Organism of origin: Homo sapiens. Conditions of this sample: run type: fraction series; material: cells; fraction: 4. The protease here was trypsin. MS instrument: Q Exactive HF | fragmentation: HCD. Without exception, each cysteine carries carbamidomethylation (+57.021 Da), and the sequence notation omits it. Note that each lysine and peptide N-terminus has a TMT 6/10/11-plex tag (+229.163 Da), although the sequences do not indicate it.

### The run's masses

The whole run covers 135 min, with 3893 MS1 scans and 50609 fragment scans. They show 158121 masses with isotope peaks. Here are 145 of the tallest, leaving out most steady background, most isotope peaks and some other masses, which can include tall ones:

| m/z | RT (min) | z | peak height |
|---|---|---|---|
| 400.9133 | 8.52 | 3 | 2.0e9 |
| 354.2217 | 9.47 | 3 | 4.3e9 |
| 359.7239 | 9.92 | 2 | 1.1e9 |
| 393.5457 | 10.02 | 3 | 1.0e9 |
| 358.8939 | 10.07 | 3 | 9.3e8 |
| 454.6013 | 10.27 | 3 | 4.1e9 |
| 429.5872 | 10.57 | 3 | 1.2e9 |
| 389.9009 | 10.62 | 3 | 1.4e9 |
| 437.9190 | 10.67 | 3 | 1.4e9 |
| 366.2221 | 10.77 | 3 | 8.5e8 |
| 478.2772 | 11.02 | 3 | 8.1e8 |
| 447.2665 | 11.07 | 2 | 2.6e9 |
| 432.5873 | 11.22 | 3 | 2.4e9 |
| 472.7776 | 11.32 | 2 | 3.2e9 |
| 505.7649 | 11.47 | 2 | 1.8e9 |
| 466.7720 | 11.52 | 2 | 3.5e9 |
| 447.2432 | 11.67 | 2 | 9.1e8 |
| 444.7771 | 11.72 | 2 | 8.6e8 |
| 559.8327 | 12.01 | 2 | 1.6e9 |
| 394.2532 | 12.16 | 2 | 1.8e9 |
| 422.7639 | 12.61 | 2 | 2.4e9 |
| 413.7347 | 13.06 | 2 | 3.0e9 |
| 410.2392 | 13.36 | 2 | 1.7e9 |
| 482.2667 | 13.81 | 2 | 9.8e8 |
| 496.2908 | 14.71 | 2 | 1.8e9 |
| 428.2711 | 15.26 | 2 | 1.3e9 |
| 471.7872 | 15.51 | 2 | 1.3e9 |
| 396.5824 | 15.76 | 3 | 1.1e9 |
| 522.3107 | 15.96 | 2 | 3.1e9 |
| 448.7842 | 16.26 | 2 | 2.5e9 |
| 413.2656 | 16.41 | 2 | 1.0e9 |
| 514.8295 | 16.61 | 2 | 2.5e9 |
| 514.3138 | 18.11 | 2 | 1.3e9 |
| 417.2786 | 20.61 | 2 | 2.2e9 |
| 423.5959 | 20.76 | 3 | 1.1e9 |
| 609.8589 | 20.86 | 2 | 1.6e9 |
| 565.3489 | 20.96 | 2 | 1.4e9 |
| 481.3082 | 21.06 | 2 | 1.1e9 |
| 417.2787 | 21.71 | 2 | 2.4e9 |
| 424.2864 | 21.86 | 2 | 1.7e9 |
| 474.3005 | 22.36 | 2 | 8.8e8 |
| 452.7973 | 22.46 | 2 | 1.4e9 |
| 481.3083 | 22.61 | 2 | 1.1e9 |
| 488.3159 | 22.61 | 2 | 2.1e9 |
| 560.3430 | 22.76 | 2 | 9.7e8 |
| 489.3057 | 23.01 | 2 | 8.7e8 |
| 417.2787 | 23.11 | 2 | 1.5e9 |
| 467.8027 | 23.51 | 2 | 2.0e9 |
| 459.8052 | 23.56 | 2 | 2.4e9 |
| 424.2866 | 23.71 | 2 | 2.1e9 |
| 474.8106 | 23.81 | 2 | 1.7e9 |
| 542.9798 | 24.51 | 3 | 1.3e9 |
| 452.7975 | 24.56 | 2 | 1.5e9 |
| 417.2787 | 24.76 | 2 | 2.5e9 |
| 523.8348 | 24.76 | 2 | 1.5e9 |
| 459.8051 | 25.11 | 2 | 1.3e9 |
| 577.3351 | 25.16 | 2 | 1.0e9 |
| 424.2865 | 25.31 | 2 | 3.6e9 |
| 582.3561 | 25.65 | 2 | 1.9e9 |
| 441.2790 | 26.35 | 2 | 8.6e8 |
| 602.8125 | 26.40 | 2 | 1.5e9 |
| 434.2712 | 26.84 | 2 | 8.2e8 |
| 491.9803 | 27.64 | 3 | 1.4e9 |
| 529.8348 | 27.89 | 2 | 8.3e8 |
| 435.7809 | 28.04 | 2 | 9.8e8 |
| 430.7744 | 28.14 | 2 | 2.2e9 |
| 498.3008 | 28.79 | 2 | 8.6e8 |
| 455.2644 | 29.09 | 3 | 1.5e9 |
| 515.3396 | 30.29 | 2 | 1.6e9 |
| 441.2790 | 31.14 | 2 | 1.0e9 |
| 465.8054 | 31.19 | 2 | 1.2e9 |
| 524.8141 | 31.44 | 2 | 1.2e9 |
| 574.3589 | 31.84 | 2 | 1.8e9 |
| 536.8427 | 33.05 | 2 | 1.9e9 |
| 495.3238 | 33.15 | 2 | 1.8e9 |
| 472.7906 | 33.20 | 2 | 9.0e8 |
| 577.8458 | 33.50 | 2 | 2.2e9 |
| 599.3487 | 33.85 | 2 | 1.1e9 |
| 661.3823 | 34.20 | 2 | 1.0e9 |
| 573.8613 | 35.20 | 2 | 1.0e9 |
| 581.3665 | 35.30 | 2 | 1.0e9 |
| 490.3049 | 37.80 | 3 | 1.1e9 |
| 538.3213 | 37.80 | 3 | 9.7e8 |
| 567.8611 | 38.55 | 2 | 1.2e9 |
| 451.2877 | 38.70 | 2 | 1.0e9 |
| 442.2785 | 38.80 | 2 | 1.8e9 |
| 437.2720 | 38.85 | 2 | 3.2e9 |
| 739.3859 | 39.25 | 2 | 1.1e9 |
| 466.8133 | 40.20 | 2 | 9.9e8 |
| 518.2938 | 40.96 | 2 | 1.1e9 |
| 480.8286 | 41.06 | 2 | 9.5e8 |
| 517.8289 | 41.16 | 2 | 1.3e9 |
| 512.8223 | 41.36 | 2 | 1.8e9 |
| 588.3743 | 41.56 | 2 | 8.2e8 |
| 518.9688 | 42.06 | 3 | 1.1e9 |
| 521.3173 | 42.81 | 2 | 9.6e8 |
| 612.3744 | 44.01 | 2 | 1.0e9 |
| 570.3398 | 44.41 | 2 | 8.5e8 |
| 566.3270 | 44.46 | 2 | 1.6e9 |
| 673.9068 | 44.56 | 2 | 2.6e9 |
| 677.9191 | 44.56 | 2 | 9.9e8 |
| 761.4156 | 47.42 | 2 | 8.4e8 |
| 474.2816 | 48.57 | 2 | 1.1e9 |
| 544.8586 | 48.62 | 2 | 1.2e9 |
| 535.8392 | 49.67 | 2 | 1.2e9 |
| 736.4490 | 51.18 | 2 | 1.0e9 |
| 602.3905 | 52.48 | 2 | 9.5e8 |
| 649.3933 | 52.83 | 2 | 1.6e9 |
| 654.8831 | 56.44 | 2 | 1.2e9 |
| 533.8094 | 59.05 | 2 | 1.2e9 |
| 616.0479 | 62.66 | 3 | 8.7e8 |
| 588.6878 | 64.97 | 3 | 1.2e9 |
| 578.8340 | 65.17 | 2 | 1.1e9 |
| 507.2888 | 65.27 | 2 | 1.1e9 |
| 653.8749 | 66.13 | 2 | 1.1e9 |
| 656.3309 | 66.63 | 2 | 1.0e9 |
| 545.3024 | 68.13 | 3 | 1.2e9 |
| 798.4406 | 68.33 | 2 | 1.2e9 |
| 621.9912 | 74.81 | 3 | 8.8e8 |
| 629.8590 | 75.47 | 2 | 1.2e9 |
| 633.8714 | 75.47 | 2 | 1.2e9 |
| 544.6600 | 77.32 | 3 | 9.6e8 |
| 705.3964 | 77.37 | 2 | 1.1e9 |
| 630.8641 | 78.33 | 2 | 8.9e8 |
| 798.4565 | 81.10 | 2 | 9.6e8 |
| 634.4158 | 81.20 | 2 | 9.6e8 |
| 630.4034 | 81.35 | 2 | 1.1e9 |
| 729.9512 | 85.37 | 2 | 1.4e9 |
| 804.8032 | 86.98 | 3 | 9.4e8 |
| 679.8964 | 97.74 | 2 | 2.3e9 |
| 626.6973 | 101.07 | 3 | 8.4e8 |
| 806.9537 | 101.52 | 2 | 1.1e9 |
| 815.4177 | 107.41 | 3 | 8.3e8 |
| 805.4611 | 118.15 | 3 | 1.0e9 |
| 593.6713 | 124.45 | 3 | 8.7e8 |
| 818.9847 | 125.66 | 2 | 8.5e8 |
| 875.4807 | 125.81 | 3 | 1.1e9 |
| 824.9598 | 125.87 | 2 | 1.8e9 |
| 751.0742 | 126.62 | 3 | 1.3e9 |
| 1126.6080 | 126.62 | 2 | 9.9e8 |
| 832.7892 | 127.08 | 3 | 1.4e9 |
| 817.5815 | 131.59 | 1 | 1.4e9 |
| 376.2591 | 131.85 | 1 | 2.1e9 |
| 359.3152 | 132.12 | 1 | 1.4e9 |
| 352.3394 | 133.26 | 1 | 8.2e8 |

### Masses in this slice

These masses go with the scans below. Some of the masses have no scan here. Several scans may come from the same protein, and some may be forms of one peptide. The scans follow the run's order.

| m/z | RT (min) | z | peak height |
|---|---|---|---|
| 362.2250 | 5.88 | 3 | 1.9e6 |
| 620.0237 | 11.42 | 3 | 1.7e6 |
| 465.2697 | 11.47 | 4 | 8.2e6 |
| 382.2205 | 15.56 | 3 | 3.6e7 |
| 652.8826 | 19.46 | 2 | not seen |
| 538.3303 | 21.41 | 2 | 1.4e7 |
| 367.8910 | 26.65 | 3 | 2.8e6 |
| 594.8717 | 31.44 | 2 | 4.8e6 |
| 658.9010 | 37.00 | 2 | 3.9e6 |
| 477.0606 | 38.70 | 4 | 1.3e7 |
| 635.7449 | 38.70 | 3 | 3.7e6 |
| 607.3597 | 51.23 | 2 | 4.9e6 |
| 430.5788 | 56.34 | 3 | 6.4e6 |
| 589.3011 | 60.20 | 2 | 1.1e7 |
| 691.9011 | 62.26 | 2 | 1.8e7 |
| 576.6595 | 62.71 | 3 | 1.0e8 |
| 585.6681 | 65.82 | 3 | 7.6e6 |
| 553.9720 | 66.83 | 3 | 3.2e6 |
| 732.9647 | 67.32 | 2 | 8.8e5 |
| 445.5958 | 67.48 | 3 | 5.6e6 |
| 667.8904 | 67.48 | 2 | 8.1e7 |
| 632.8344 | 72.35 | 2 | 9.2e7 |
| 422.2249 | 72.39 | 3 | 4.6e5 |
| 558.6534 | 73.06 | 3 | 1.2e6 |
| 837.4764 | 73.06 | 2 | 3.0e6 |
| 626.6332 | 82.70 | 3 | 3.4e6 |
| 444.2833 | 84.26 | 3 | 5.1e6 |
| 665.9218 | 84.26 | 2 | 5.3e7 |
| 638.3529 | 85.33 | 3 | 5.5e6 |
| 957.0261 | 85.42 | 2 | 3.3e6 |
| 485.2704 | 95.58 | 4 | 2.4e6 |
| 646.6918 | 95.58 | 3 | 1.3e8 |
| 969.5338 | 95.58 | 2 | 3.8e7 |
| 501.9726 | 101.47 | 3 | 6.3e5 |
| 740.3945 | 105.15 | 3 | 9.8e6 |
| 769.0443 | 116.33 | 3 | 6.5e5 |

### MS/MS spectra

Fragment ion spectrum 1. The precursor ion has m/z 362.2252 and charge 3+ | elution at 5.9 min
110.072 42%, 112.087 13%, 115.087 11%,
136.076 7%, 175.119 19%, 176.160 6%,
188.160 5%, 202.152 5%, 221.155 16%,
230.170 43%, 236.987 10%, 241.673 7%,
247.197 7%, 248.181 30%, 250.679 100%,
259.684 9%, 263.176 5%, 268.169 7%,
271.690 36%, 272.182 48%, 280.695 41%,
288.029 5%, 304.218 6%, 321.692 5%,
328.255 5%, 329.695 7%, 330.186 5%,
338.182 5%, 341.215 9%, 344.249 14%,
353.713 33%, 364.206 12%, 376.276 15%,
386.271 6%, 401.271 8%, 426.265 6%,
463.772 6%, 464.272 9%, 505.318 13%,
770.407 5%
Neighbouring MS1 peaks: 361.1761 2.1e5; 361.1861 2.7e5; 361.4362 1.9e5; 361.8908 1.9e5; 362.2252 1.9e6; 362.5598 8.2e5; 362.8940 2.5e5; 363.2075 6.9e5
Fragment matches: nothing assigned
Proposed sequence: none found

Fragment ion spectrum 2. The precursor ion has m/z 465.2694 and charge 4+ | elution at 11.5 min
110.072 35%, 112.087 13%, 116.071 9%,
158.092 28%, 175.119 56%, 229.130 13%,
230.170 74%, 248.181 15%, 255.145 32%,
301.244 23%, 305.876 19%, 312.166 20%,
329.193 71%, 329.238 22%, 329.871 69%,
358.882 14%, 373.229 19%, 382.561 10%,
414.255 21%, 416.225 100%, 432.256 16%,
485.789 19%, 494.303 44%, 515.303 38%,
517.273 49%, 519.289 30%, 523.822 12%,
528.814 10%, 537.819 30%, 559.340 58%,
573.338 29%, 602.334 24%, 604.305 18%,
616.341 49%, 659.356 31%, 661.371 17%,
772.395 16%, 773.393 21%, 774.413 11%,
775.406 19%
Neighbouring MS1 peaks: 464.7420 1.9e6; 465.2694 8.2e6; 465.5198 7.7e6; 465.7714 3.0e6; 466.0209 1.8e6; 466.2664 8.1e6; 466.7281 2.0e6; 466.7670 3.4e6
Fragment matches:
y1 +R	175.12
y4 +SVA	432.26
y5 +S	519.29
y6 +P	616.34
b4^2	494.30
b4^3	329.87
b5^2 +S	537.82
b5^3	358.88
b6^2 +A	573.34
b6^3	382.56
y1-NH3	158.09
y2-NH3	229.13
b4-NH3^2	485.79
b5-H2O^2	528.81
imm R-NH3	112.09
intact tag	230.17
Proposed sequence: KREDSAPPSSVAR
Chance of being right: 99%
Next best: n/a
From: GTP-binding protein 4 (GTPBP4, Q9BZE4)

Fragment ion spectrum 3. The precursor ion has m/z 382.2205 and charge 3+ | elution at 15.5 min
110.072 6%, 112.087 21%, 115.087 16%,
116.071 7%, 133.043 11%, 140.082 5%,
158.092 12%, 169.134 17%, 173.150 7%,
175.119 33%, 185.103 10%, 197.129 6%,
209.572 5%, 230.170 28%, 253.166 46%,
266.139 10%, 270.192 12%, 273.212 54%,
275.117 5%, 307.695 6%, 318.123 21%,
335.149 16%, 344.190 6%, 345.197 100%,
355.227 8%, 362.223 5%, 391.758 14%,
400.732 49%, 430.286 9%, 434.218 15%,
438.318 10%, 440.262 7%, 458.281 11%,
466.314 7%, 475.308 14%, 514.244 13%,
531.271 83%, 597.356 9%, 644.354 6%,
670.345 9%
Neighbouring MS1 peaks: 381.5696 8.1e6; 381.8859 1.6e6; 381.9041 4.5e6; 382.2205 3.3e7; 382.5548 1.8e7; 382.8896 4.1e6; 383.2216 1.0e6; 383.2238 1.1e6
Fragment matches:
y1 +R	175.12
y2 +C	335.15
y3 +V	434.22
y4 +P	531.27
y4^2	266.14
y5^2 +R	344.19
y6^2 +I	400.73
b1 +D	345.20
b2 +I	458.28
b3^2 +R	307.70
y1-NH3	158.09
y2-NH3	318.12
y4-NH3	514.24
y5-NH3	670.35
b3-NH3	597.36
a2	430.29
internal PV-CO	169.13
internal PV	197.13
internal IR	270.19
internal IRPV	466.31
imm R-NH3	112.09
imm C(cam)	133.04
intact tag	230.17
Proposed sequence: DIRPVCR
Chance of being right: 99%
Next best: n/a
From: ATP-dependent RNA helicase DDX39A (DDX39A, O00148)

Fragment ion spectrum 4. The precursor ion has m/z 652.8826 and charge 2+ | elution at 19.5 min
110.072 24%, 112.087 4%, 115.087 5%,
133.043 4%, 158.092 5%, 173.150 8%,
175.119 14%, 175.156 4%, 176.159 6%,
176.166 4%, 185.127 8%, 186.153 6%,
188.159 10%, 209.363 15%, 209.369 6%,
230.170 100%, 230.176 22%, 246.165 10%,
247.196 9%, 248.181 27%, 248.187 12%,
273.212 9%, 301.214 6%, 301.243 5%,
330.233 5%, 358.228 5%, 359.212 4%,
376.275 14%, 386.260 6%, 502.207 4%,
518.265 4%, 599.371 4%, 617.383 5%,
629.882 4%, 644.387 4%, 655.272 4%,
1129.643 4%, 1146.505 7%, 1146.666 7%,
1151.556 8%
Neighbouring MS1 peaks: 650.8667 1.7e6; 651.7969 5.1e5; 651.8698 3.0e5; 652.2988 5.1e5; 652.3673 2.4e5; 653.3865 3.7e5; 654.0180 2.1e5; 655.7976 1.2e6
Fragment matches: nothing assigned
Proposed sequence: unidentified

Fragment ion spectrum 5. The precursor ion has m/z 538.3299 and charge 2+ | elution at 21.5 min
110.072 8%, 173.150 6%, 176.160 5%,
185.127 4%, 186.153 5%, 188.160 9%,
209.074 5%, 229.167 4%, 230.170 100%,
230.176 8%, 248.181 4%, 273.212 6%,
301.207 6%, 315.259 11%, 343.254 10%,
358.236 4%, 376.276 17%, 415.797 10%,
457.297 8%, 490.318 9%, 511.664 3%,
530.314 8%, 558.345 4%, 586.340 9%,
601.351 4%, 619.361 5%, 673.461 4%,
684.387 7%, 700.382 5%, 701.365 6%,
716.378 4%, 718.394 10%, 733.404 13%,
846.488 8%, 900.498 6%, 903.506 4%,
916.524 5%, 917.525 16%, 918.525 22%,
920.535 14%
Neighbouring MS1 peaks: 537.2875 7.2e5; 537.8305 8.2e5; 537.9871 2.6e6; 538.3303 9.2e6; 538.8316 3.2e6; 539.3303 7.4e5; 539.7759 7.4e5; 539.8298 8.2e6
Fragment matches:
y1 +K	376.28
y3 +GG	490.32
y4 +E	619.36
y6 +GG	733.40
b1 +L	343.25
b3 +GG	457.30
b4 +E	586.34
b6 +GG	700.38
y4-H2O	601.35
y6-NH3	716.38
a1	315.26
a4	558.35
intact tag	230.17
Proposed sequence: LGGEGGK
Chance of being right: 85%
Next best: n/a
From: GTP-binding protein 10 (GTPBP10, A4D1E9)

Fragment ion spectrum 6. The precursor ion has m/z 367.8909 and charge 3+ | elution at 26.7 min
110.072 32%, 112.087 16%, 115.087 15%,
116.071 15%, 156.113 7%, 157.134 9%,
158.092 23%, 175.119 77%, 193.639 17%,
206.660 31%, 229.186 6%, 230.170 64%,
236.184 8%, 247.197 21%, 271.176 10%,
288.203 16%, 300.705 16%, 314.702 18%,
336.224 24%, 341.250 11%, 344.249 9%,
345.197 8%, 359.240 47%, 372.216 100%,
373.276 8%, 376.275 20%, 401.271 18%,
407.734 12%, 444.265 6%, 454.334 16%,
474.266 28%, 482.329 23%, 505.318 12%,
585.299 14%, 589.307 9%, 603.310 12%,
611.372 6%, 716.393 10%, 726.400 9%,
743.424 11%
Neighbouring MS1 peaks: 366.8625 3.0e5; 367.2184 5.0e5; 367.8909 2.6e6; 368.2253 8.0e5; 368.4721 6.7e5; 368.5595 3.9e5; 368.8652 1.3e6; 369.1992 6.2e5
Fragment matches:
y1 +R	175.12
y2 +L	288.20
y3 +A	359.24
y4 +D	474.27
y5 +E	603.31
y6 +L	716.39
b1^2 +R	193.64
b3^2 +LE	314.70
b4 +D	743.42
b4^2	372.22
b5^2 +A	407.73
y1-NH3	158.09
y2-NH3	271.18
y5-H2O	585.30
b2-NH3	482.33
b3-NH3	611.37
b4-NH3	726.40
imm R-NH3	112.09
intact tag	230.17
Proposed sequence: RLEDALR
Chance of being right: 95%
Next best: n/a
From: Spectrin beta chain, non-erythrocytic 2 (SPTBN2, O15020) (or a close relative)

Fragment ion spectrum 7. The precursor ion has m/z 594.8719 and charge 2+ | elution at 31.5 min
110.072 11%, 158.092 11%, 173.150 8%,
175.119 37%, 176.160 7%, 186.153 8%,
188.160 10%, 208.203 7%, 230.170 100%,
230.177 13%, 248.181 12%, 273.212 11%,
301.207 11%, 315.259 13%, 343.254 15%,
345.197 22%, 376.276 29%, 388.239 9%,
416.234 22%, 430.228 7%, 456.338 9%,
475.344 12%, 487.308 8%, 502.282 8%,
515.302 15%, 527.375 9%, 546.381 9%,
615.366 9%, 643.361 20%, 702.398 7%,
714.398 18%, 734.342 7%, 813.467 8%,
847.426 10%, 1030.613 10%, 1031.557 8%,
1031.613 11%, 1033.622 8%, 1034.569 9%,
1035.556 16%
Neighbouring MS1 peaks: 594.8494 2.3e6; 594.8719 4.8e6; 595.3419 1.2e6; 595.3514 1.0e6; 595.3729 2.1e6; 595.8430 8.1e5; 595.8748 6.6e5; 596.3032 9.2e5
Fragment matches:
y1 +K	376.28
y2 +V	475.34
y3 +A	546.38
b1 +D	345.20
b2 +A	416.23
b3 +V	515.30
b4 +Q	643.36
b5 +A	714.40
b6 +V	813.47
a2	388.24
a3	487.31
a4	615.37
intact tag	230.17
Proposed sequence: DAVQAVK
Chance of being right: 99%
Next best: n/a
From: Protein odr-4 homolog (ODR4, Q5SWX8)

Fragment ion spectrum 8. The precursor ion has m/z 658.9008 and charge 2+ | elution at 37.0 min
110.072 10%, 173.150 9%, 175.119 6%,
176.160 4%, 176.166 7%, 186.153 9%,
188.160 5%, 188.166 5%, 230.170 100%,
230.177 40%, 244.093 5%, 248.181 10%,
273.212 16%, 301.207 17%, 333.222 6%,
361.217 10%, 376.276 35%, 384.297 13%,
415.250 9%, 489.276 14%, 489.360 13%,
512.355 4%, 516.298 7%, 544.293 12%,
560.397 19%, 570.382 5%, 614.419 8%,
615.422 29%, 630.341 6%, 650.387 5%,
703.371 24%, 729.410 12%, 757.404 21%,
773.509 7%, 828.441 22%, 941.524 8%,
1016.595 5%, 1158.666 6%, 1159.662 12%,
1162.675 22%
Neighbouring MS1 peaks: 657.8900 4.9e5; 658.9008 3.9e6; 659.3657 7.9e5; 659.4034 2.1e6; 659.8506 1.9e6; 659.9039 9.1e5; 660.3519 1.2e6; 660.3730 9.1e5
Fragment matches:
y1 +K	376.28
y2 +L	489.36
y3 +A	560.40
y5 +NV	773.51
y7 +NE	1016.60
b1 +A	301.21
b2 +N	415.25
b3 +E	544.29
b5 +NV	757.40
b6 +A	828.44
b7 +L	941.52
a1	273.21
a3	516.30
a5	729.41
precursor-NH3^2	650.39
intact tag	230.17
Proposed sequence: ANENVALK
Chance of being right: 99%
Next best: n/a
From: Kinesin-like protein KIF14 (KIF14, Q15058)

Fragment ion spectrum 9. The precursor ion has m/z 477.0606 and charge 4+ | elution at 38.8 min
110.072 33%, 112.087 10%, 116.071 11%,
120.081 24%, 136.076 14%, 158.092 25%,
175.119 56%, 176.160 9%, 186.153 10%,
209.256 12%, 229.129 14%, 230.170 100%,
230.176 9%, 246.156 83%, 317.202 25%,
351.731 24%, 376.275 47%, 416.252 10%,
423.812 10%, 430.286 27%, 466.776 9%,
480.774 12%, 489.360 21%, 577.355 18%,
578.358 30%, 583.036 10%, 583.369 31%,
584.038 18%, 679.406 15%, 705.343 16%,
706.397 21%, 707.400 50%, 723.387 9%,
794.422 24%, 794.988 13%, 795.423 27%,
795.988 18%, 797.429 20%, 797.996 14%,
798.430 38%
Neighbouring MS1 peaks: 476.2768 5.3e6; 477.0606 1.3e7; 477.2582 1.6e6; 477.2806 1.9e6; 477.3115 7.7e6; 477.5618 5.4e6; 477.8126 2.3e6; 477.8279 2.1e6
Fragment matches:
y1 +K	376.28
y3^2 +LK	423.81
b2^2 +KD	351.73
b3^2 +E	416.25
b4^2 +E	480.77
intact tag	230.17
Proposed sequence: KDEEVLKK
Chance of being right: 90%
Next best: n/a
From: ATP-dependent RNA helicase DDX39A (DDX39A, O00148) (or a close relative)

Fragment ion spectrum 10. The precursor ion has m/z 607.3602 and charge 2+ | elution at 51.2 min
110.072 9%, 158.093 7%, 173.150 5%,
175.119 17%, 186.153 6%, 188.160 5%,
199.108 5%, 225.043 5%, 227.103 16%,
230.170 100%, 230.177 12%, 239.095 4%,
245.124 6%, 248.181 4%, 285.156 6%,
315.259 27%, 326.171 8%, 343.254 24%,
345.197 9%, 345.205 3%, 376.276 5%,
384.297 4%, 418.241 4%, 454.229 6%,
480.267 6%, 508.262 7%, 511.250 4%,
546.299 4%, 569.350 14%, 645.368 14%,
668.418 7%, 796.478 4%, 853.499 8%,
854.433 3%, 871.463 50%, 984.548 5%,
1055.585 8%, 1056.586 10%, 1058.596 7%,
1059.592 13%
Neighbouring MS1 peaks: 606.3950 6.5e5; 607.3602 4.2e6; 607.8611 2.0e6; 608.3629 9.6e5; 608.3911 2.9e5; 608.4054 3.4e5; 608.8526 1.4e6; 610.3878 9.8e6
Fragment matches:
y1 +R	175.12
y4 +GVS	418.24
y5 +Q	546.30
y6 +V	645.37
y8 +PE	871.46
b1 +L	343.25
b3 +PE	569.35
b4 +V	668.42
b5 +Q	796.48
b6 +G	853.50
y1-NH3	158.09
y2-NH3	245.12
y8-NH3	854.43
a1	315.26
internal PE-CO	199.11
internal PE	227.10
internal VQG	285.16
internal PEV	326.17
internal PEVQ	454.23
internal PEVQG	511.25
intact tag	230.17
Proposed sequence: LPEVQGVSR
Chance of being right: 99%
Next best: n/a
From: Vacuolar protein sorting-associated protein 16 homolog (VPS16, Q9H269)

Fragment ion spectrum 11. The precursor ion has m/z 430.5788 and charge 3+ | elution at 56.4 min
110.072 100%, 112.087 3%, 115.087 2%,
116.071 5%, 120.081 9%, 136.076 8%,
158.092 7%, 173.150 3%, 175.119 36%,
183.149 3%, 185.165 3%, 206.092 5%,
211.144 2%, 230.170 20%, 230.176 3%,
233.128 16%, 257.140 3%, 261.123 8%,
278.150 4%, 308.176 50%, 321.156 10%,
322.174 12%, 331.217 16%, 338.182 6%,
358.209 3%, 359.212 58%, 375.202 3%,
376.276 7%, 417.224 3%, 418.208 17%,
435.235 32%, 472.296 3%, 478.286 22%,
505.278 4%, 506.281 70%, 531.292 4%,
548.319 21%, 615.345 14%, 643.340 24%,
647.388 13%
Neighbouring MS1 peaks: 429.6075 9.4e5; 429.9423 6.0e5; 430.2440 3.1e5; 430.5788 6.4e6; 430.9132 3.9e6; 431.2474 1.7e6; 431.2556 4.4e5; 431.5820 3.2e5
Fragment matches:
y1 +R	175.12
y2 +Y	338.18
y3 +P	435.24
y4 +L	548.32
y5 +V	647.39
b1 +E	359.21
b2 +F	506.28
b3 +H	643.34
b3^2	322.17
y1-NH3	158.09
y2-NH3	321.16
y3-H2O	417.22
y3-NH3	418.21
y4-NH3	531.29
a1	331.22
a2	478.29
a3	615.35
internal LP-CO	183.15
internal LP	211.14
internal PY-CO	233.13
internal PY	261.12
imm H	110.07
imm R-NH3	112.09
imm F	120.08
imm Y	136.08
intact tag	230.17
Proposed sequence: EFHVLPYR
Chance of being right: 99%
Next best: n/a
From: Protein odr-4 homolog (ODR4, Q5SWX8)

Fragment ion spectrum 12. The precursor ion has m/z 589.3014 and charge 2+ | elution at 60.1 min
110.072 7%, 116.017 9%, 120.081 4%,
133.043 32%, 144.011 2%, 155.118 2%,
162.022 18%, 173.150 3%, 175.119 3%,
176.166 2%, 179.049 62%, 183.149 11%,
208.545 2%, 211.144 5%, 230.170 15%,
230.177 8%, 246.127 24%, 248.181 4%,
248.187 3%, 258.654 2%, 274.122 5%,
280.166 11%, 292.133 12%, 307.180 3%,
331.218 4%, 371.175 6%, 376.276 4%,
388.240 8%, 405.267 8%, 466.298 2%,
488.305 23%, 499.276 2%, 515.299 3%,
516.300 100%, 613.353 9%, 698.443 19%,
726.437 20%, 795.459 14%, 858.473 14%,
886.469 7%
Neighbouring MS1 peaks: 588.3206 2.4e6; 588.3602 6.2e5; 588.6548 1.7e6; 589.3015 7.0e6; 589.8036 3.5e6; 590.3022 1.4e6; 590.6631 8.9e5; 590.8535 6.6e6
Fragment matches:
y1 +C	179.05
y2 +I	292.13
b1 +T	331.22
b2 +G	388.24
b3 +Q	516.30
b4 +P	613.35
b5 +L	726.44
b6 +C	886.47
y2-H2O	274.12
b3-NH3	499.28
a3	488.31
a5	698.44
a6	858.47
internal PL-CO	183.15
internal PL	211.14
internal PLC	371.18
imm C(cam)	133.04
intact tag	230.17
Proposed sequence: TGQPLCIC
Chance of being right: 99%
Next best: n/a
From: Histidine--tRNA ligase, cytoplasmic (HARS1, P12081)

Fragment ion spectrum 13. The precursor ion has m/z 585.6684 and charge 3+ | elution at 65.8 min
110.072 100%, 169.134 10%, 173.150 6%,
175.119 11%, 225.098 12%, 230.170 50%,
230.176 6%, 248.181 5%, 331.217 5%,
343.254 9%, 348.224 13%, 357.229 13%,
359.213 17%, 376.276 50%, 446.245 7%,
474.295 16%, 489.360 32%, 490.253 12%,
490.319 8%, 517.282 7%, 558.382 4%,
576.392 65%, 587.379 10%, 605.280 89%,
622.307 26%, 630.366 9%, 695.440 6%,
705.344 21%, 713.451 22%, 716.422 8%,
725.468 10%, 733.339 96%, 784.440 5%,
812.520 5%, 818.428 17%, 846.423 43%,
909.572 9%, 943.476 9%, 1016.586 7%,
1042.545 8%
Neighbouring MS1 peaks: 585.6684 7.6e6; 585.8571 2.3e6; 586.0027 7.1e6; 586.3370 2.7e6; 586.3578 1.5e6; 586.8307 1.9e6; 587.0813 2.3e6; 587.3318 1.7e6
Fragment matches:
y1 +K	376.28
y2 +I	489.36
y3 +S	576.39
y4 +H	713.45
y4^2	357.23
y5 +V	812.52
y6 +P	909.57
b1 +E	359.21
b2 +M	490.25
b3 +D	605.28
b4 +Q	733.34
b5 +L	846.42
b6 +P	943.48
b7 +V	1042.55
y3-H2O	558.38
y4-H2O	695.44
y4-H2O^2	348.22
a1	331.22
a4	705.34
a5	818.43
internal HS	225.10
imm H	110.07
intact tag	230.17
Proposed sequence: EMDQLPVHSIK
Chance of being right: 99%
Next best: n/a
From: General transcription factor 3C polypeptide 4 (GTF3C4, Q9UKN8)

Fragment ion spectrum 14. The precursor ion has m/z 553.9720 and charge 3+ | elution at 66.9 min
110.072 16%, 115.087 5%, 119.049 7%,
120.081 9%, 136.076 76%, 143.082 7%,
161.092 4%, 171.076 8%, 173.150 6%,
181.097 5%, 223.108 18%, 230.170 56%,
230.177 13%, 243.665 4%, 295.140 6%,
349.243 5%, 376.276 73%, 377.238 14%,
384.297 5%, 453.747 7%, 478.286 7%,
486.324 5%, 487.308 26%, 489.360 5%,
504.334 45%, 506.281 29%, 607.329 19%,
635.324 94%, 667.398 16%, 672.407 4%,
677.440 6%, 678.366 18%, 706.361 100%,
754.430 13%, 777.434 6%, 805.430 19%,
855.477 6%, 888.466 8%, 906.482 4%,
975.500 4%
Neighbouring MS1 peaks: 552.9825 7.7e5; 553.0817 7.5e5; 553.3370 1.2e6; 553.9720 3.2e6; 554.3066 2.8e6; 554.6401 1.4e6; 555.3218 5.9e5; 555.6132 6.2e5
Fragment matches:
y1 +K	376.28
y2 +Q	504.33
y3 +Y	667.40
y4 +S	754.43
y5 +T	855.48
b1 +F	377.24
b2 +E	506.28
b3 +E	635.32
b4 +A	706.36
b5 +V	805.43
b6 +T	906.48
y2-H2O	486.32
y2-NH3	487.31
b6-H2O	888.47
b7-H2O	975.50
a1	349.24
a2	478.29
a3	607.33
a4	678.37
a5	777.43
imm F	120.08
imm Y	136.08
intact tag	230.17
Proposed sequence: FEEAVTSYQK
Chance of being right: 99%
Next best: n/a
From: Small glutamine-rich tetratricopeptide repeat-containing protein beta (SGTB, Q96EQ0)

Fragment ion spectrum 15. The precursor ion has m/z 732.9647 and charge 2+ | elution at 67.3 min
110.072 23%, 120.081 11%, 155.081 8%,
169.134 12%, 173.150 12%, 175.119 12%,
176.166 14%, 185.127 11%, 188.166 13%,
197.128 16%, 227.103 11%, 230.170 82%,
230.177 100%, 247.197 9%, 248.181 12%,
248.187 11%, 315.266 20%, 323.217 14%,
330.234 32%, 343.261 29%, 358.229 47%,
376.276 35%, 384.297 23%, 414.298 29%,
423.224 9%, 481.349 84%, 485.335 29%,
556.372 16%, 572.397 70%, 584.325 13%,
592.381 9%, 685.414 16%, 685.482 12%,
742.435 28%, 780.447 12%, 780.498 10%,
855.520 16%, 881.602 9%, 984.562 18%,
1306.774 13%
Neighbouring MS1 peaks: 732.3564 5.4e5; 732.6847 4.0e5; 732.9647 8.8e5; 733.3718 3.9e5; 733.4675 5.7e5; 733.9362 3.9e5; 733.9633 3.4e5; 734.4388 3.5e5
Fragment matches:
y1 +K	376.28
y3 +PV	572.40
y4 +I	685.48
y6 +PV	881.60
b1 +Q	358.23
b3 +PE	584.33
b5 +PV	780.45
a1	330.23
internal PEPV	423.22
intact tag	230.17
Proposed sequence: QPEPVIPVK
Chance of being right: 99%
Next best: n/a
From: Pre-mRNA-splicing factor ATP-dependent RNA helicase PRP16 (DHX38, Q92620)

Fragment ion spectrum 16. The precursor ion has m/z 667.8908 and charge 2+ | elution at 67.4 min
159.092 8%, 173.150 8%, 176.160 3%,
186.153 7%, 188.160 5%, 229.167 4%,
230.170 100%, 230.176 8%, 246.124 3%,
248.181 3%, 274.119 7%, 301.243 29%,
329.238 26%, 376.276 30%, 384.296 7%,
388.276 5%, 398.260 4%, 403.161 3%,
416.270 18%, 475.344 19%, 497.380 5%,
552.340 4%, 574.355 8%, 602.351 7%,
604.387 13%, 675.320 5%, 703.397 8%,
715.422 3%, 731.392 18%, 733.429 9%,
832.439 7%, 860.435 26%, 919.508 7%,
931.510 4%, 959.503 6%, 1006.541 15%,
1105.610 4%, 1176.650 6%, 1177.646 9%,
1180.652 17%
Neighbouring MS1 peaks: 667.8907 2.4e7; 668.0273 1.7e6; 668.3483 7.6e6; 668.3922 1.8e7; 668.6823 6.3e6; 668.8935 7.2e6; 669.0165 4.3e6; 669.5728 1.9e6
Fragment matches:
y1 +K	376.28
y2 +V	475.34
y3 +E	604.39
y4 +E	733.43
y5 +W	919.51
y6 +S	1006.54
b1 +V	329.24
b2 +S	416.27
b3 +W	602.35
b4 +E	731.39
b5 +E	860.44
b6 +V	959.50
y4-H2O	715.42
b2-H2O	398.26
a1	301.24
a2	388.28
a3	574.36
a4	703.40
a5	832.44
a6	931.51
internal SW-CO	246.12
internal SW	274.12
internal SWE	403.16
imm W	159.09
intact tag	230.17
Proposed sequence: VSWEEVK
Chance of being right: 99%
Next best: n/a
From: Histidine--tRNA ligase, cytoplasmic (HARS1, P12081)

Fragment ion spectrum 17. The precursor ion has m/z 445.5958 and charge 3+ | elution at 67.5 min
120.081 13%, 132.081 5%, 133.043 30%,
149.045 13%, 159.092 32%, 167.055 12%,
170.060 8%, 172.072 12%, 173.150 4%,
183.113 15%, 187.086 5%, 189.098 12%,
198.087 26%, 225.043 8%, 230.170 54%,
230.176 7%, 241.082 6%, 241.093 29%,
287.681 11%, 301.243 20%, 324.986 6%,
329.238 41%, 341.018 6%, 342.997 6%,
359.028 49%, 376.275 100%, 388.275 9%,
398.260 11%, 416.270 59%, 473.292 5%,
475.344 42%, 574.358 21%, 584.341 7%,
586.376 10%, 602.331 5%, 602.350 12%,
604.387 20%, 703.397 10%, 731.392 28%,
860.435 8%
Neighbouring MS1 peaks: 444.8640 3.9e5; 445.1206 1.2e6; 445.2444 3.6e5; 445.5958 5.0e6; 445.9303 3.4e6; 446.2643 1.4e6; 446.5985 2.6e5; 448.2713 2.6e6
The same neutral mass as scan 16, in a different charge state and at about the same time. Shared peaks include that scan's b1, b2, b3, b4, b5, y1, y2 and y3.
Fragment matches:
y1 +K	376.28
y2 +V	475.34
y3 +E	604.39
b1 +V	329.24
b2 +S	416.27
b3 +W	602.35
b4 +E	731.39
b5 +E	860.44
y3-H2O	586.38
b2-H2O	398.26
b3-H2O	584.34
a1	301.24
a2	388.28
a3	574.36
a4	703.40
imm W	159.09
intact tag	230.17
Proposed sequence: VSWEEVK
Chance of being right: 99%
Next best: n/a
From: Histidine--tRNA ligase, cytoplasmic (HARS1, P12081)

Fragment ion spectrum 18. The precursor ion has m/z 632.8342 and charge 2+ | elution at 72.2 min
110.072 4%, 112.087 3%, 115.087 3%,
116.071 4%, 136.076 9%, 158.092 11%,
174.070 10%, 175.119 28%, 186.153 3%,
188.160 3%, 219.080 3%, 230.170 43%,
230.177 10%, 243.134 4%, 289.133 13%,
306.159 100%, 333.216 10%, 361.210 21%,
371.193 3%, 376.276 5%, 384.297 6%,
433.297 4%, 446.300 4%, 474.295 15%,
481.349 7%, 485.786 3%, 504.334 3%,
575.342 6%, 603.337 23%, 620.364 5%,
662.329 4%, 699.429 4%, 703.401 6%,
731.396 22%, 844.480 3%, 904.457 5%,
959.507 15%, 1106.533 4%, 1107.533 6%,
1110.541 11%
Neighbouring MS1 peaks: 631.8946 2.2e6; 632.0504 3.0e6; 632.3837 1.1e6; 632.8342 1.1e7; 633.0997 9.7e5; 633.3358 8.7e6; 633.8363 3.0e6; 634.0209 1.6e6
Fragment matches:
y1 +R	175.12
y2 +M	306.16
y5 +QLD	662.33
y7 +LE	904.46
b1 +M	361.21
b2 +L	474.30
b3 +E	603.34
b4 +Q	731.40
b5 +L	844.48
b6 +D	959.51
y1-NH3	158.09
y2-NH3	289.13
a1	333.22
a2	446.30
a3	575.34
a4	703.40
internal LE	243.13
internal LEQ	371.19
imm R-NH3	112.09
intact tag	230.17
Proposed sequence: MLEQLDMR
Chance of being right: 99%
Next best: n/a
From: ATP-dependent RNA helicase DDX39A (DDX39A, O00148) (or a close relative)

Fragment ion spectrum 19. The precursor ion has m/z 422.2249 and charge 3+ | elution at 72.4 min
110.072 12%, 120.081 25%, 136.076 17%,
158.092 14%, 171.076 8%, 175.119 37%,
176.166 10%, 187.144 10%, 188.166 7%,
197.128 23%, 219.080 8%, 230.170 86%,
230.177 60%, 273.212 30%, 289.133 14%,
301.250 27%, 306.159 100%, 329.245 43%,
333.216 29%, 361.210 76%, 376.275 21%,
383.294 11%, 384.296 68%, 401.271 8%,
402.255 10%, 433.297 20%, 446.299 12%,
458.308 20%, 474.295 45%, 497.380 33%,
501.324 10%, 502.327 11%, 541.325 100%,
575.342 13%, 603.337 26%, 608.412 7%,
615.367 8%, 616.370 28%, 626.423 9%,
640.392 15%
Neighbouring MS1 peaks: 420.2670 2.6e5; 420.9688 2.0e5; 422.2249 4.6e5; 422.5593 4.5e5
Same neutral mass as scan 18, in a different charge state and at about the same time. Recurring here: scan 18's b1, b2, b3, y1 and y2.
Fragment matches:
y1 +R	175.12
y2 +M	306.16
b1 +M	361.21
b2 +L	474.30
b3 +E	603.34
y1-NH3	158.09
y2-NH3	289.13
a1	333.22
a2	446.30
a3	575.34
intact tag	230.17
Proposed sequence: MLEQLDMR
Chance of being right: 98%
Next best: n/a
From: ATP-dependent RNA helicase DDX39A (DDX39A, O00148) (or a close relative)

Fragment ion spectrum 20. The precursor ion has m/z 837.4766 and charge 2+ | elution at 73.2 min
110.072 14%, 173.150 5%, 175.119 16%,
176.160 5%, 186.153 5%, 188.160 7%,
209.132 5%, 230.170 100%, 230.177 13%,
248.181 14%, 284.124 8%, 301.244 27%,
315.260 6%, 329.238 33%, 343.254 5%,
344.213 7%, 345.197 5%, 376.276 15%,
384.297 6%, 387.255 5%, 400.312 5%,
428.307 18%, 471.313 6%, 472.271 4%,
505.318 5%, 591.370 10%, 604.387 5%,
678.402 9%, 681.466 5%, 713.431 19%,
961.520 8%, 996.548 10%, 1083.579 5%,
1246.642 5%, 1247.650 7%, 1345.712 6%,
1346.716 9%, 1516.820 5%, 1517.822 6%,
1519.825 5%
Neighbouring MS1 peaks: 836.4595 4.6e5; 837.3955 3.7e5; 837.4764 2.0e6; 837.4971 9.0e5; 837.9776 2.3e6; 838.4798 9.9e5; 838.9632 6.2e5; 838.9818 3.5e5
Fragment matches:
y1 +R	175.12
y7	713.43
y10 +PGE	996.55
y11 +S	1083.58
y12 +Y	1246.64
y13 +V	1345.71
b1 +V	329.24
b2 +V	428.31
b3 +Y	591.37
b4 +S	678.40
b7 +PGE	961.52
a1	301.24
a2	400.31
internal PGE	284.12
intact tag	230.17
y12 isotope	1247.65
y13 isotope	1346.72
Proposed sequence: VVYSPGEPLAGTVR
Chance of being right: 90%
Next best: n/a
From: Arrestin domain-containing protein 1 (ARRDC1, Q8N5I2)

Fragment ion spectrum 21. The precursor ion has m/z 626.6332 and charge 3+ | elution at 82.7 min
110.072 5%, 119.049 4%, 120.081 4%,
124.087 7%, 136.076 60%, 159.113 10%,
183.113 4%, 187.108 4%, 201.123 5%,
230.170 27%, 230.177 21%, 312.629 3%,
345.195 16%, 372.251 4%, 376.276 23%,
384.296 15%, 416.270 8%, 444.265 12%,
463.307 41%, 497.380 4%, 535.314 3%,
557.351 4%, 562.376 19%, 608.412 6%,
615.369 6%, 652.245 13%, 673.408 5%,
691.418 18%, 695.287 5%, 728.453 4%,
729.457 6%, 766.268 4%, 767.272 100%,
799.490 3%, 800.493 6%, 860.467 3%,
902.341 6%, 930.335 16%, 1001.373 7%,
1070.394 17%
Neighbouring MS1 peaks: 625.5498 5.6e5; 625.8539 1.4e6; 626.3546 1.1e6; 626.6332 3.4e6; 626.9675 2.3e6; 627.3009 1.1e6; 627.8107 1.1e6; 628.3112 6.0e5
Fragment matches: nothing assigned
Proposed sequence: no confident match

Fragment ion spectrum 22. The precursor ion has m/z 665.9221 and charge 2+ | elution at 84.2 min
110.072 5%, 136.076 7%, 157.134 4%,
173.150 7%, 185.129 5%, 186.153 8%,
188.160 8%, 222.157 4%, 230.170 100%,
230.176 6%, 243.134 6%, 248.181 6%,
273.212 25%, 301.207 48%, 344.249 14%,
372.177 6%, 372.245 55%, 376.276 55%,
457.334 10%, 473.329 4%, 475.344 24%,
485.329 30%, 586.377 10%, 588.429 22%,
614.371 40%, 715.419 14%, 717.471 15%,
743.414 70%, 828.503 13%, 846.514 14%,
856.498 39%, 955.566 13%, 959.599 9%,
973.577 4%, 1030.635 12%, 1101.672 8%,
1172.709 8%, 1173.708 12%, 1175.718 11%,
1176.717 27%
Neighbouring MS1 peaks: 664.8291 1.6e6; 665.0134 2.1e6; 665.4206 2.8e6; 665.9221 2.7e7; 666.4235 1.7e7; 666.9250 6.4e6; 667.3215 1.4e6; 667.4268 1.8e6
Fragment matches:
y1 +K	376.28
y2 +V	475.34
y3 +L	588.43
y4 +E	717.47
y5 +E	846.51
y6 +L	959.60
y7 +A	1030.64
b1 +A	301.21
b2 +A	372.25
b3 +L	485.33
b4 +E	614.37
b5 +E	743.41
b6 +L	856.50
b7 +V	955.57
y5-H2O	828.50
a1	273.21
a2	344.25
a3	457.33
a4	586.38
a5	715.42
internal AL-CO	157.13
internal AL	185.13
internal LE	243.13
internal LEE	372.18
intact tag	230.17
Proposed sequence: AALEELVK
Chance of being right: 99%
Next best: n/a
From: Histidine--tRNA ligase, cytoplasmic (HARS1, P12081)

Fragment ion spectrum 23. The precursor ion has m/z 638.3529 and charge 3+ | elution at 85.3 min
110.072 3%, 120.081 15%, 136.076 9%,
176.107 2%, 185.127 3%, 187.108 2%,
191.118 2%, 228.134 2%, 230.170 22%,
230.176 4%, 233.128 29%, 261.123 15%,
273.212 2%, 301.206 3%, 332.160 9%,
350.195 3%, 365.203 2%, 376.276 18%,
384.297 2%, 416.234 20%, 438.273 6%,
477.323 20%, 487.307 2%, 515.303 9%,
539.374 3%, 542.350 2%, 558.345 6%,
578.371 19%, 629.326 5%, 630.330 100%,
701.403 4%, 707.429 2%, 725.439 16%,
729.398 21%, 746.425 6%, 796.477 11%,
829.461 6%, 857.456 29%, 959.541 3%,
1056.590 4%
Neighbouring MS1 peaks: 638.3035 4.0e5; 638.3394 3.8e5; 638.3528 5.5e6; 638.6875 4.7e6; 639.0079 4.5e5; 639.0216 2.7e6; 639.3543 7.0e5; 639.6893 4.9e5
Fragment matches:
y1 +K	376.28
y2 +T	477.32
y3 +T	578.37
y4 +F	725.44
y5 +A	796.48
y6 +Y	959.54
y7 +P	1056.59
b1 +A	301.21
b2 +D	416.23
b3 +V	515.30
b4 +D	630.33
b5 +V	729.40
b6 +Q	857.46
y4-H2O	707.43
a1	273.21
a3	487.31
a5	701.40
a6	829.46
internal VQ	228.13
internal PY-CO	233.13
internal PY	261.12
internal PYA	332.16
imm F	120.08
imm Y	136.08
intact tag	230.17
Proposed sequence: ADVDVQPYAFTTK
Chance of being right: 99%
Next best: n/a
From: GTP-binding protein 4 (GTPBP4, Q9BZE4)

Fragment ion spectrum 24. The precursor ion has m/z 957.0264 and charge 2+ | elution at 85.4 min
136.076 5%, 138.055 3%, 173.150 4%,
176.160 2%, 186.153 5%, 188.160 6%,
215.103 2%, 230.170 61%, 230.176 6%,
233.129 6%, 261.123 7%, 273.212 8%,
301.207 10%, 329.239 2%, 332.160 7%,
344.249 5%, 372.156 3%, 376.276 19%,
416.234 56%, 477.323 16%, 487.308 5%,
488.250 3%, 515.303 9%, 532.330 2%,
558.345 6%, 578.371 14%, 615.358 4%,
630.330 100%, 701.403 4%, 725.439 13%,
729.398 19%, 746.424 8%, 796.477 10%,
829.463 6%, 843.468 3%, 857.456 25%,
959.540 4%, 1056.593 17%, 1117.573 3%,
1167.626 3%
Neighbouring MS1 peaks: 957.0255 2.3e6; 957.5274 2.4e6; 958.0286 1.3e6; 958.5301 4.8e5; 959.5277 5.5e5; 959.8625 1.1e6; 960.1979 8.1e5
Same neutral mass as scan 23, in a different charge state and at about the same time. Recurring here: that scan's b6, y1, y2, y3, y4, y5, y6 and y7.
Fragment matches:
y1 +K	376.28
y2 +T	477.32
y3 +T	578.37
y4 +F	725.44
y5 +A	796.48
y6 +Y	959.54
y7 +P	1056.59
b1 +A	301.21
b2 +D	416.23
b3 +V	515.30
b4 +D	630.33
b5 +V	729.40
b6 +Q	857.46
b8 +PY	1117.57
y8-NH3	1167.63
a1	273.21
a3	487.31
a5	701.40
a6	829.46
internal DV	215.10
internal PY-CO	233.13
internal PY	261.12
internal PYA	332.16
internal VQPY	488.25
imm Y	136.08
intact tag	230.17
Proposed sequence: ADVDVQPYAFTTK
Chance of being right: 99%
Next best: n/a
From: GTP-binding protein 4 (GTPBP4, Q9BZE4)

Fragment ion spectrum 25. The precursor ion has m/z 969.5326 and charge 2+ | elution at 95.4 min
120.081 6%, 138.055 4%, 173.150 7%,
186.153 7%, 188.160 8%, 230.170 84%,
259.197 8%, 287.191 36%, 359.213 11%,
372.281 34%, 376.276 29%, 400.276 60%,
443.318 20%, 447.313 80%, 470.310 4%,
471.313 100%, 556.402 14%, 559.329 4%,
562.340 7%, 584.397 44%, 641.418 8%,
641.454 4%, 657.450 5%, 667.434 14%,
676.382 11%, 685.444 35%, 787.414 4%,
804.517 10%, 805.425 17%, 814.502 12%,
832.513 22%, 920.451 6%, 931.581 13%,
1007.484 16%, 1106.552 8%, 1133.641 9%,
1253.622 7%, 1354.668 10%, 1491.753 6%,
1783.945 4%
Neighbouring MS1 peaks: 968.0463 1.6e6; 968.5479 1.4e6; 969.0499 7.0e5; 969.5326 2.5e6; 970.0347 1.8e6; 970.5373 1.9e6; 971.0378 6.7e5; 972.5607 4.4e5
Fragment matches:
y1 +K	376.28
y2 +A	447.31
y3 +D	562.34
y4 +N	676.38
y5 +E	805.43
y6 +D	920.45
y7 +S	1007.48
y8 +V	1106.55
y9 +F	1253.62
y10 +T	1354.67
b1 +G	287.19
b2 +L	400.28
b3 +A	471.31
b4 +I	584.40
b5 +T	685.44
b6 +F	832.51
b7 +V	931.58
b9 +SD	1133.64
b12 +END	1491.75
y5-H2O	787.41
b5-H2O	667.43
b6-H2O	814.50
a1	259.20
a2	372.28
a3	443.32
a4	556.40
a5	657.45
a6	804.52
imm F	120.08
intact tag	230.17
Proposed sequence: GLAITFVSDENDAK
Chance of being right: 99%
Next best: n/a
From: ATP-dependent RNA helicase DDX39A (DDX39A, O00148) (or a close relative)

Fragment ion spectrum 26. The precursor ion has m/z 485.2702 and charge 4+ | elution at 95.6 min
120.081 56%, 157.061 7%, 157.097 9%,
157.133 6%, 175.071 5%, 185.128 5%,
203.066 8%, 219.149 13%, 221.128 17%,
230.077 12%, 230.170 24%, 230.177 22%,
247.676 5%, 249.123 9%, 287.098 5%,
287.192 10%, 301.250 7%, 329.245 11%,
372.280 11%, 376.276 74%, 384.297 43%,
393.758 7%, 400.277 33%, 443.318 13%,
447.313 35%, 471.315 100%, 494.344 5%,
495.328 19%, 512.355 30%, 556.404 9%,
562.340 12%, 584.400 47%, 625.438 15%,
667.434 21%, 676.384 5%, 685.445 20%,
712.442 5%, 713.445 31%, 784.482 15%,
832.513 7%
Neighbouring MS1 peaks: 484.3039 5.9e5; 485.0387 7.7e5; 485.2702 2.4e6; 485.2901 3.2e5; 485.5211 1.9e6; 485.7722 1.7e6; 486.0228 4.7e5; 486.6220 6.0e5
The same neutral mass as scan 25, at another charge and at about the same time. The peaks in common include that scan's b3, b4, b5, b6, y1, y2, y3 and y4.
Fragment matches:
y1 +K	376.28
y2 +A	447.31
y3 +D	562.34
y4 +N	676.38
b1 +G	287.19
b2 +L	400.28
b3 +A	471.32
b4 +I	584.40
b5 +T	685.45
b6 +F	832.51
b5-H2O	667.43
a2	372.28
a3	443.32
a4	556.40
internal LA-CO	157.13
internal SD-CO	175.07
internal LA	185.13
internal SD	203.07
internal TF-CO	221.13
internal ND	230.08
internal TF	249.12
imm F	120.08
intact tag	230.17
Proposed sequence: GLAITFVSDENDAK
Chance of being right: 99%
Next best: n/a
From: ATP-dependent RNA helicase DDX39A (DDX39A, O00148) (or a close relative)

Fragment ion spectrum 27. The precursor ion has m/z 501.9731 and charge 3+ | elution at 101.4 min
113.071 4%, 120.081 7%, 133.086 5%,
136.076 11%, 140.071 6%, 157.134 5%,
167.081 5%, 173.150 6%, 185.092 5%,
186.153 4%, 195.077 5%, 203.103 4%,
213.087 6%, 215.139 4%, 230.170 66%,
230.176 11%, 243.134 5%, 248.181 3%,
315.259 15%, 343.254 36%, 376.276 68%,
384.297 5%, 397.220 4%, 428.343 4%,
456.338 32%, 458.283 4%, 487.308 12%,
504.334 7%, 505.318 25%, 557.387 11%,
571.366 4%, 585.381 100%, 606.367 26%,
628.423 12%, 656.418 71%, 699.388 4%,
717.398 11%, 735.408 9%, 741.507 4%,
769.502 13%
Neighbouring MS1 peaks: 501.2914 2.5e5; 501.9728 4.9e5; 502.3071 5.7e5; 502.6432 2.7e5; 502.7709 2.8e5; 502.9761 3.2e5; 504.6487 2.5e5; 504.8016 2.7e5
Fragment matches:
y1 +K	376.28
y2 +E	505.32
y3 +T	606.37
y4 +E	735.41
b1 +I	343.25
b2 +L	456.34
b3 +E	585.38
b4 +A	656.42
b5 +L	769.50
y2-H2O	487.31
y4-H2O	717.40
a1	315.26
a2	428.34
a3	557.39
a4	628.42
a5	741.51
internal LE-CO	215.14
internal LE	243.13
intact tag	230.17
Proposed sequence: ILEALETEK
Chance of being right: 99%
Next best: n/a
From: Kinesin-like protein KIF14 (KIF14, Q15058)

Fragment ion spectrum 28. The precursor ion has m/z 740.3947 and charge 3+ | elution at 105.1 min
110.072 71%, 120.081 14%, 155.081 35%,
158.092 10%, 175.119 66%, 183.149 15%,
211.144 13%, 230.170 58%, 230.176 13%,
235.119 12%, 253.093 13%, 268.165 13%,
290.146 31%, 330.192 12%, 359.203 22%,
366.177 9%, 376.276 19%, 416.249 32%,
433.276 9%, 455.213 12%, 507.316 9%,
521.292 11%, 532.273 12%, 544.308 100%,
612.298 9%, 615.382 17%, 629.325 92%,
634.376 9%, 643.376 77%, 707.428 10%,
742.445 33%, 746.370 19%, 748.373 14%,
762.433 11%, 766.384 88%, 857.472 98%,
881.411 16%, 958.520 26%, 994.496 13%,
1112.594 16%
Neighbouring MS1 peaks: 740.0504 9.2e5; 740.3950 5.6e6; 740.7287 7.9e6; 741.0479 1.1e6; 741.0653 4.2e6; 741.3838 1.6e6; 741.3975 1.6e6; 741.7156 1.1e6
Fragment matches:
y1 +R	175.12
y2 +D	290.15
y4 +LE	532.27
y5 +P	629.33
y6 +H	766.38
y7 +D	881.41
y8 +L	994.50
b1 +W	416.25
b2 +Q	544.31
b3 +V	643.38
b4 +V	742.45
b5 +D	857.47
b6 +T	958.52
b8 +PG	1112.59
y1-NH3	158.09
y5-NH3	612.30
y6-H2O	748.37
a3	615.38
internal PG	155.08
internal PL-CO	183.15
internal PL	211.14
internal HP	235.12
internal DH	253.09
internal PGI	268.17
internal LDH	366.18
internal PLED	455.21
imm H	110.07
intact tag	230.17
Proposed sequence: WQVVDTPGILDHPLEDR
Chance of being right: 99%
Next best: n/a
From: GTP-binding protein 4 (GTPBP4, Q9BZE4)

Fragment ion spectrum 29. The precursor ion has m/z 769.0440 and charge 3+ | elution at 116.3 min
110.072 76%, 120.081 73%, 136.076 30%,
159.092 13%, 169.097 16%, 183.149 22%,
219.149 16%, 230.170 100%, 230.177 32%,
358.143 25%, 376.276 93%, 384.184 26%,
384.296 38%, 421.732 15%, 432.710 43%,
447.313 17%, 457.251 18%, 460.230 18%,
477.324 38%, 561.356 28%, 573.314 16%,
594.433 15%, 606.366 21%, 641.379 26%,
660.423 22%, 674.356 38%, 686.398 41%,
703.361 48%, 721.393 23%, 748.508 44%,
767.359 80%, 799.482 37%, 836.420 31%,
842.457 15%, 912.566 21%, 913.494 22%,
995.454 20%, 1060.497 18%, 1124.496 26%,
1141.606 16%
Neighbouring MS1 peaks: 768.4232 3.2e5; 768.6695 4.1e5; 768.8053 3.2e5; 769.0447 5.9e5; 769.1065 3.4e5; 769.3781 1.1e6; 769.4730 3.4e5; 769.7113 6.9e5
Fragment matches:
y1 +K	376.28
y2 +T	477.32
y3 +E	606.37
y4 +D	721.39
y5 +D	836.42
b4	767.36
b6 +PM	995.45
b7 +E	1124.50
b4-CH4SO	703.36
b7-CH4SO	1060.50
internal PME	358.14
imm F	120.08
intact tag	230.17
Proposed sequence: FM(ox)QDPMEVFVDDETK
Chance of being right: 99%
Next best: n/a
From: ATP-dependent RNA helicase DDX39A (DDX39A, O00148)

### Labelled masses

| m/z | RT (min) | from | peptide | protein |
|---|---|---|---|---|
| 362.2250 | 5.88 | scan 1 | unknown | - |
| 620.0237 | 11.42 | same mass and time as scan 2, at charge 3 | KREDSAPPSSVAR | GTPBP4 |
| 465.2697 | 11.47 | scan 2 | KREDSAPPSSVAR | GTPBP4 |
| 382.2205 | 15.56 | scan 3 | DIRPVCR | DDX39A |
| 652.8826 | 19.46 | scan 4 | unknown | - |
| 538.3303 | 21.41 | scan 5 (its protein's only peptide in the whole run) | LGGEGGK | GTPBP10 (rests on one peptide) |
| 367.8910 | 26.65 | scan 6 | RLEDALR | SPTBN2 (or a close relative) |
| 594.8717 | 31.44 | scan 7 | DAVQAVK | ODR4 |
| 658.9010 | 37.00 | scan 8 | ANENVALK | KIF14 |
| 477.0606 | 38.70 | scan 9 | KDEEVLKK | DDX39A (or a close relative) |
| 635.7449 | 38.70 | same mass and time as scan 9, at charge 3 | KDEEVLKK | DDX39A (or a close relative) |
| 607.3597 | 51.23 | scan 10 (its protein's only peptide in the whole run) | LPEVQGVSR | VPS16 (rests on one peptide) |
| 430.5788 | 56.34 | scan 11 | EFHVLPYR | ODR4 |
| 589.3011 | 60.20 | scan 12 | TGQPLCIC | HARS1 |
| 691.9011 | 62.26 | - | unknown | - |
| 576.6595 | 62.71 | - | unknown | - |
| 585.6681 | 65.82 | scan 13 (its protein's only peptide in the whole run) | EMDQLPVHSIK | GTF3C4 (rests on one peptide) |
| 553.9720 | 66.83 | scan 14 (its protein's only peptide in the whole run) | FEEAVTSYQK | SGTB (rests on one peptide) |
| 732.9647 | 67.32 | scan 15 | QPEPVIPVK | DHX38 |
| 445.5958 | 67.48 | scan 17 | VSWEEVK | HARS1 |
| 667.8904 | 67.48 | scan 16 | VSWEEVK | HARS1 |
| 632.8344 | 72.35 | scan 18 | MLEQLDMR | DDX39A (or a close relative) |
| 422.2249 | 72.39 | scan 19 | MLEQLDMR | DDX39A (or a close relative) |
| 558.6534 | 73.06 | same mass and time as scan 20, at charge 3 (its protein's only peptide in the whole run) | VVYSPGEPLAGTVR | ARRDC1 (rests on one peptide) |
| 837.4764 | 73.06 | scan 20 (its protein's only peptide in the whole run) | VVYSPGEPLAGTVR | ARRDC1 (rests on one peptide) |
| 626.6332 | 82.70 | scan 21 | unknown | - |
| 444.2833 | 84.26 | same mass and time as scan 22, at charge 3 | AALEELVK | HARS1 |
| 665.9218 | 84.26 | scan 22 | AALEELVK | HARS1 |
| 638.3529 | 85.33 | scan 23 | ADVDVQPYAFTTK | GTPBP4 |
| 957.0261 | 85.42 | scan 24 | ADVDVQPYAFTTK | GTPBP4 |
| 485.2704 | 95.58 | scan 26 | GLAITFVSDENDAK | DDX39A (or a close relative) |
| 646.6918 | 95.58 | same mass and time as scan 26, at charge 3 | GLAITFVSDENDAK | DDX39A (or a close relative) |
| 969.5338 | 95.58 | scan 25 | GLAITFVSDENDAK | DDX39A (or a close relative) |
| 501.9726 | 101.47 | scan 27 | ILEALETEK | KIF14 |
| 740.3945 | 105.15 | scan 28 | WQVVDTPGILDHPLEDR | GTPBP4 |
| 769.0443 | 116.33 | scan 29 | FM(ox)QDPMEVFVDDETK | DDX39A |

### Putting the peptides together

- Scans 2, 23, 24 and 28: 3 peptides of GTP-binding protein 4 (GTPBP4, Q9BZE4). These scans cover residues 191-203, 217-233 and 554-566 of its 634 residues.
- Scans 3, 9, 18, 19, 25, 26 and 29: 5 peptides of ATP-dependent RNA helicase DDX39A (DDX39A, O00148). These scans cover residues 155-162, 200-207, 233-239, 241-255 and 384-397 of its 427 residues. 3 of the peptides could also come from a close relative.
- Scans 7 and 11: 2 peptides of Protein odr-4 homolog (ODR4, Q5SWX8). These scans cover residues 300-306 and 338-345 of its 454 residues.
- Scans 8 and 27: 2 peptides of Kinesin-like protein KIF14 (KIF14, Q15058). These scans cover residues 206-213 and 1050-1058 of its 1648 residues.
- Scans 12, 16, 17 and 22: 3 peptides of Histidine--tRNA ligase, cytoplasmic (HARS1, P12081). These scans cover residues 5-12, 244-250 and 502-509 of its 509 residues.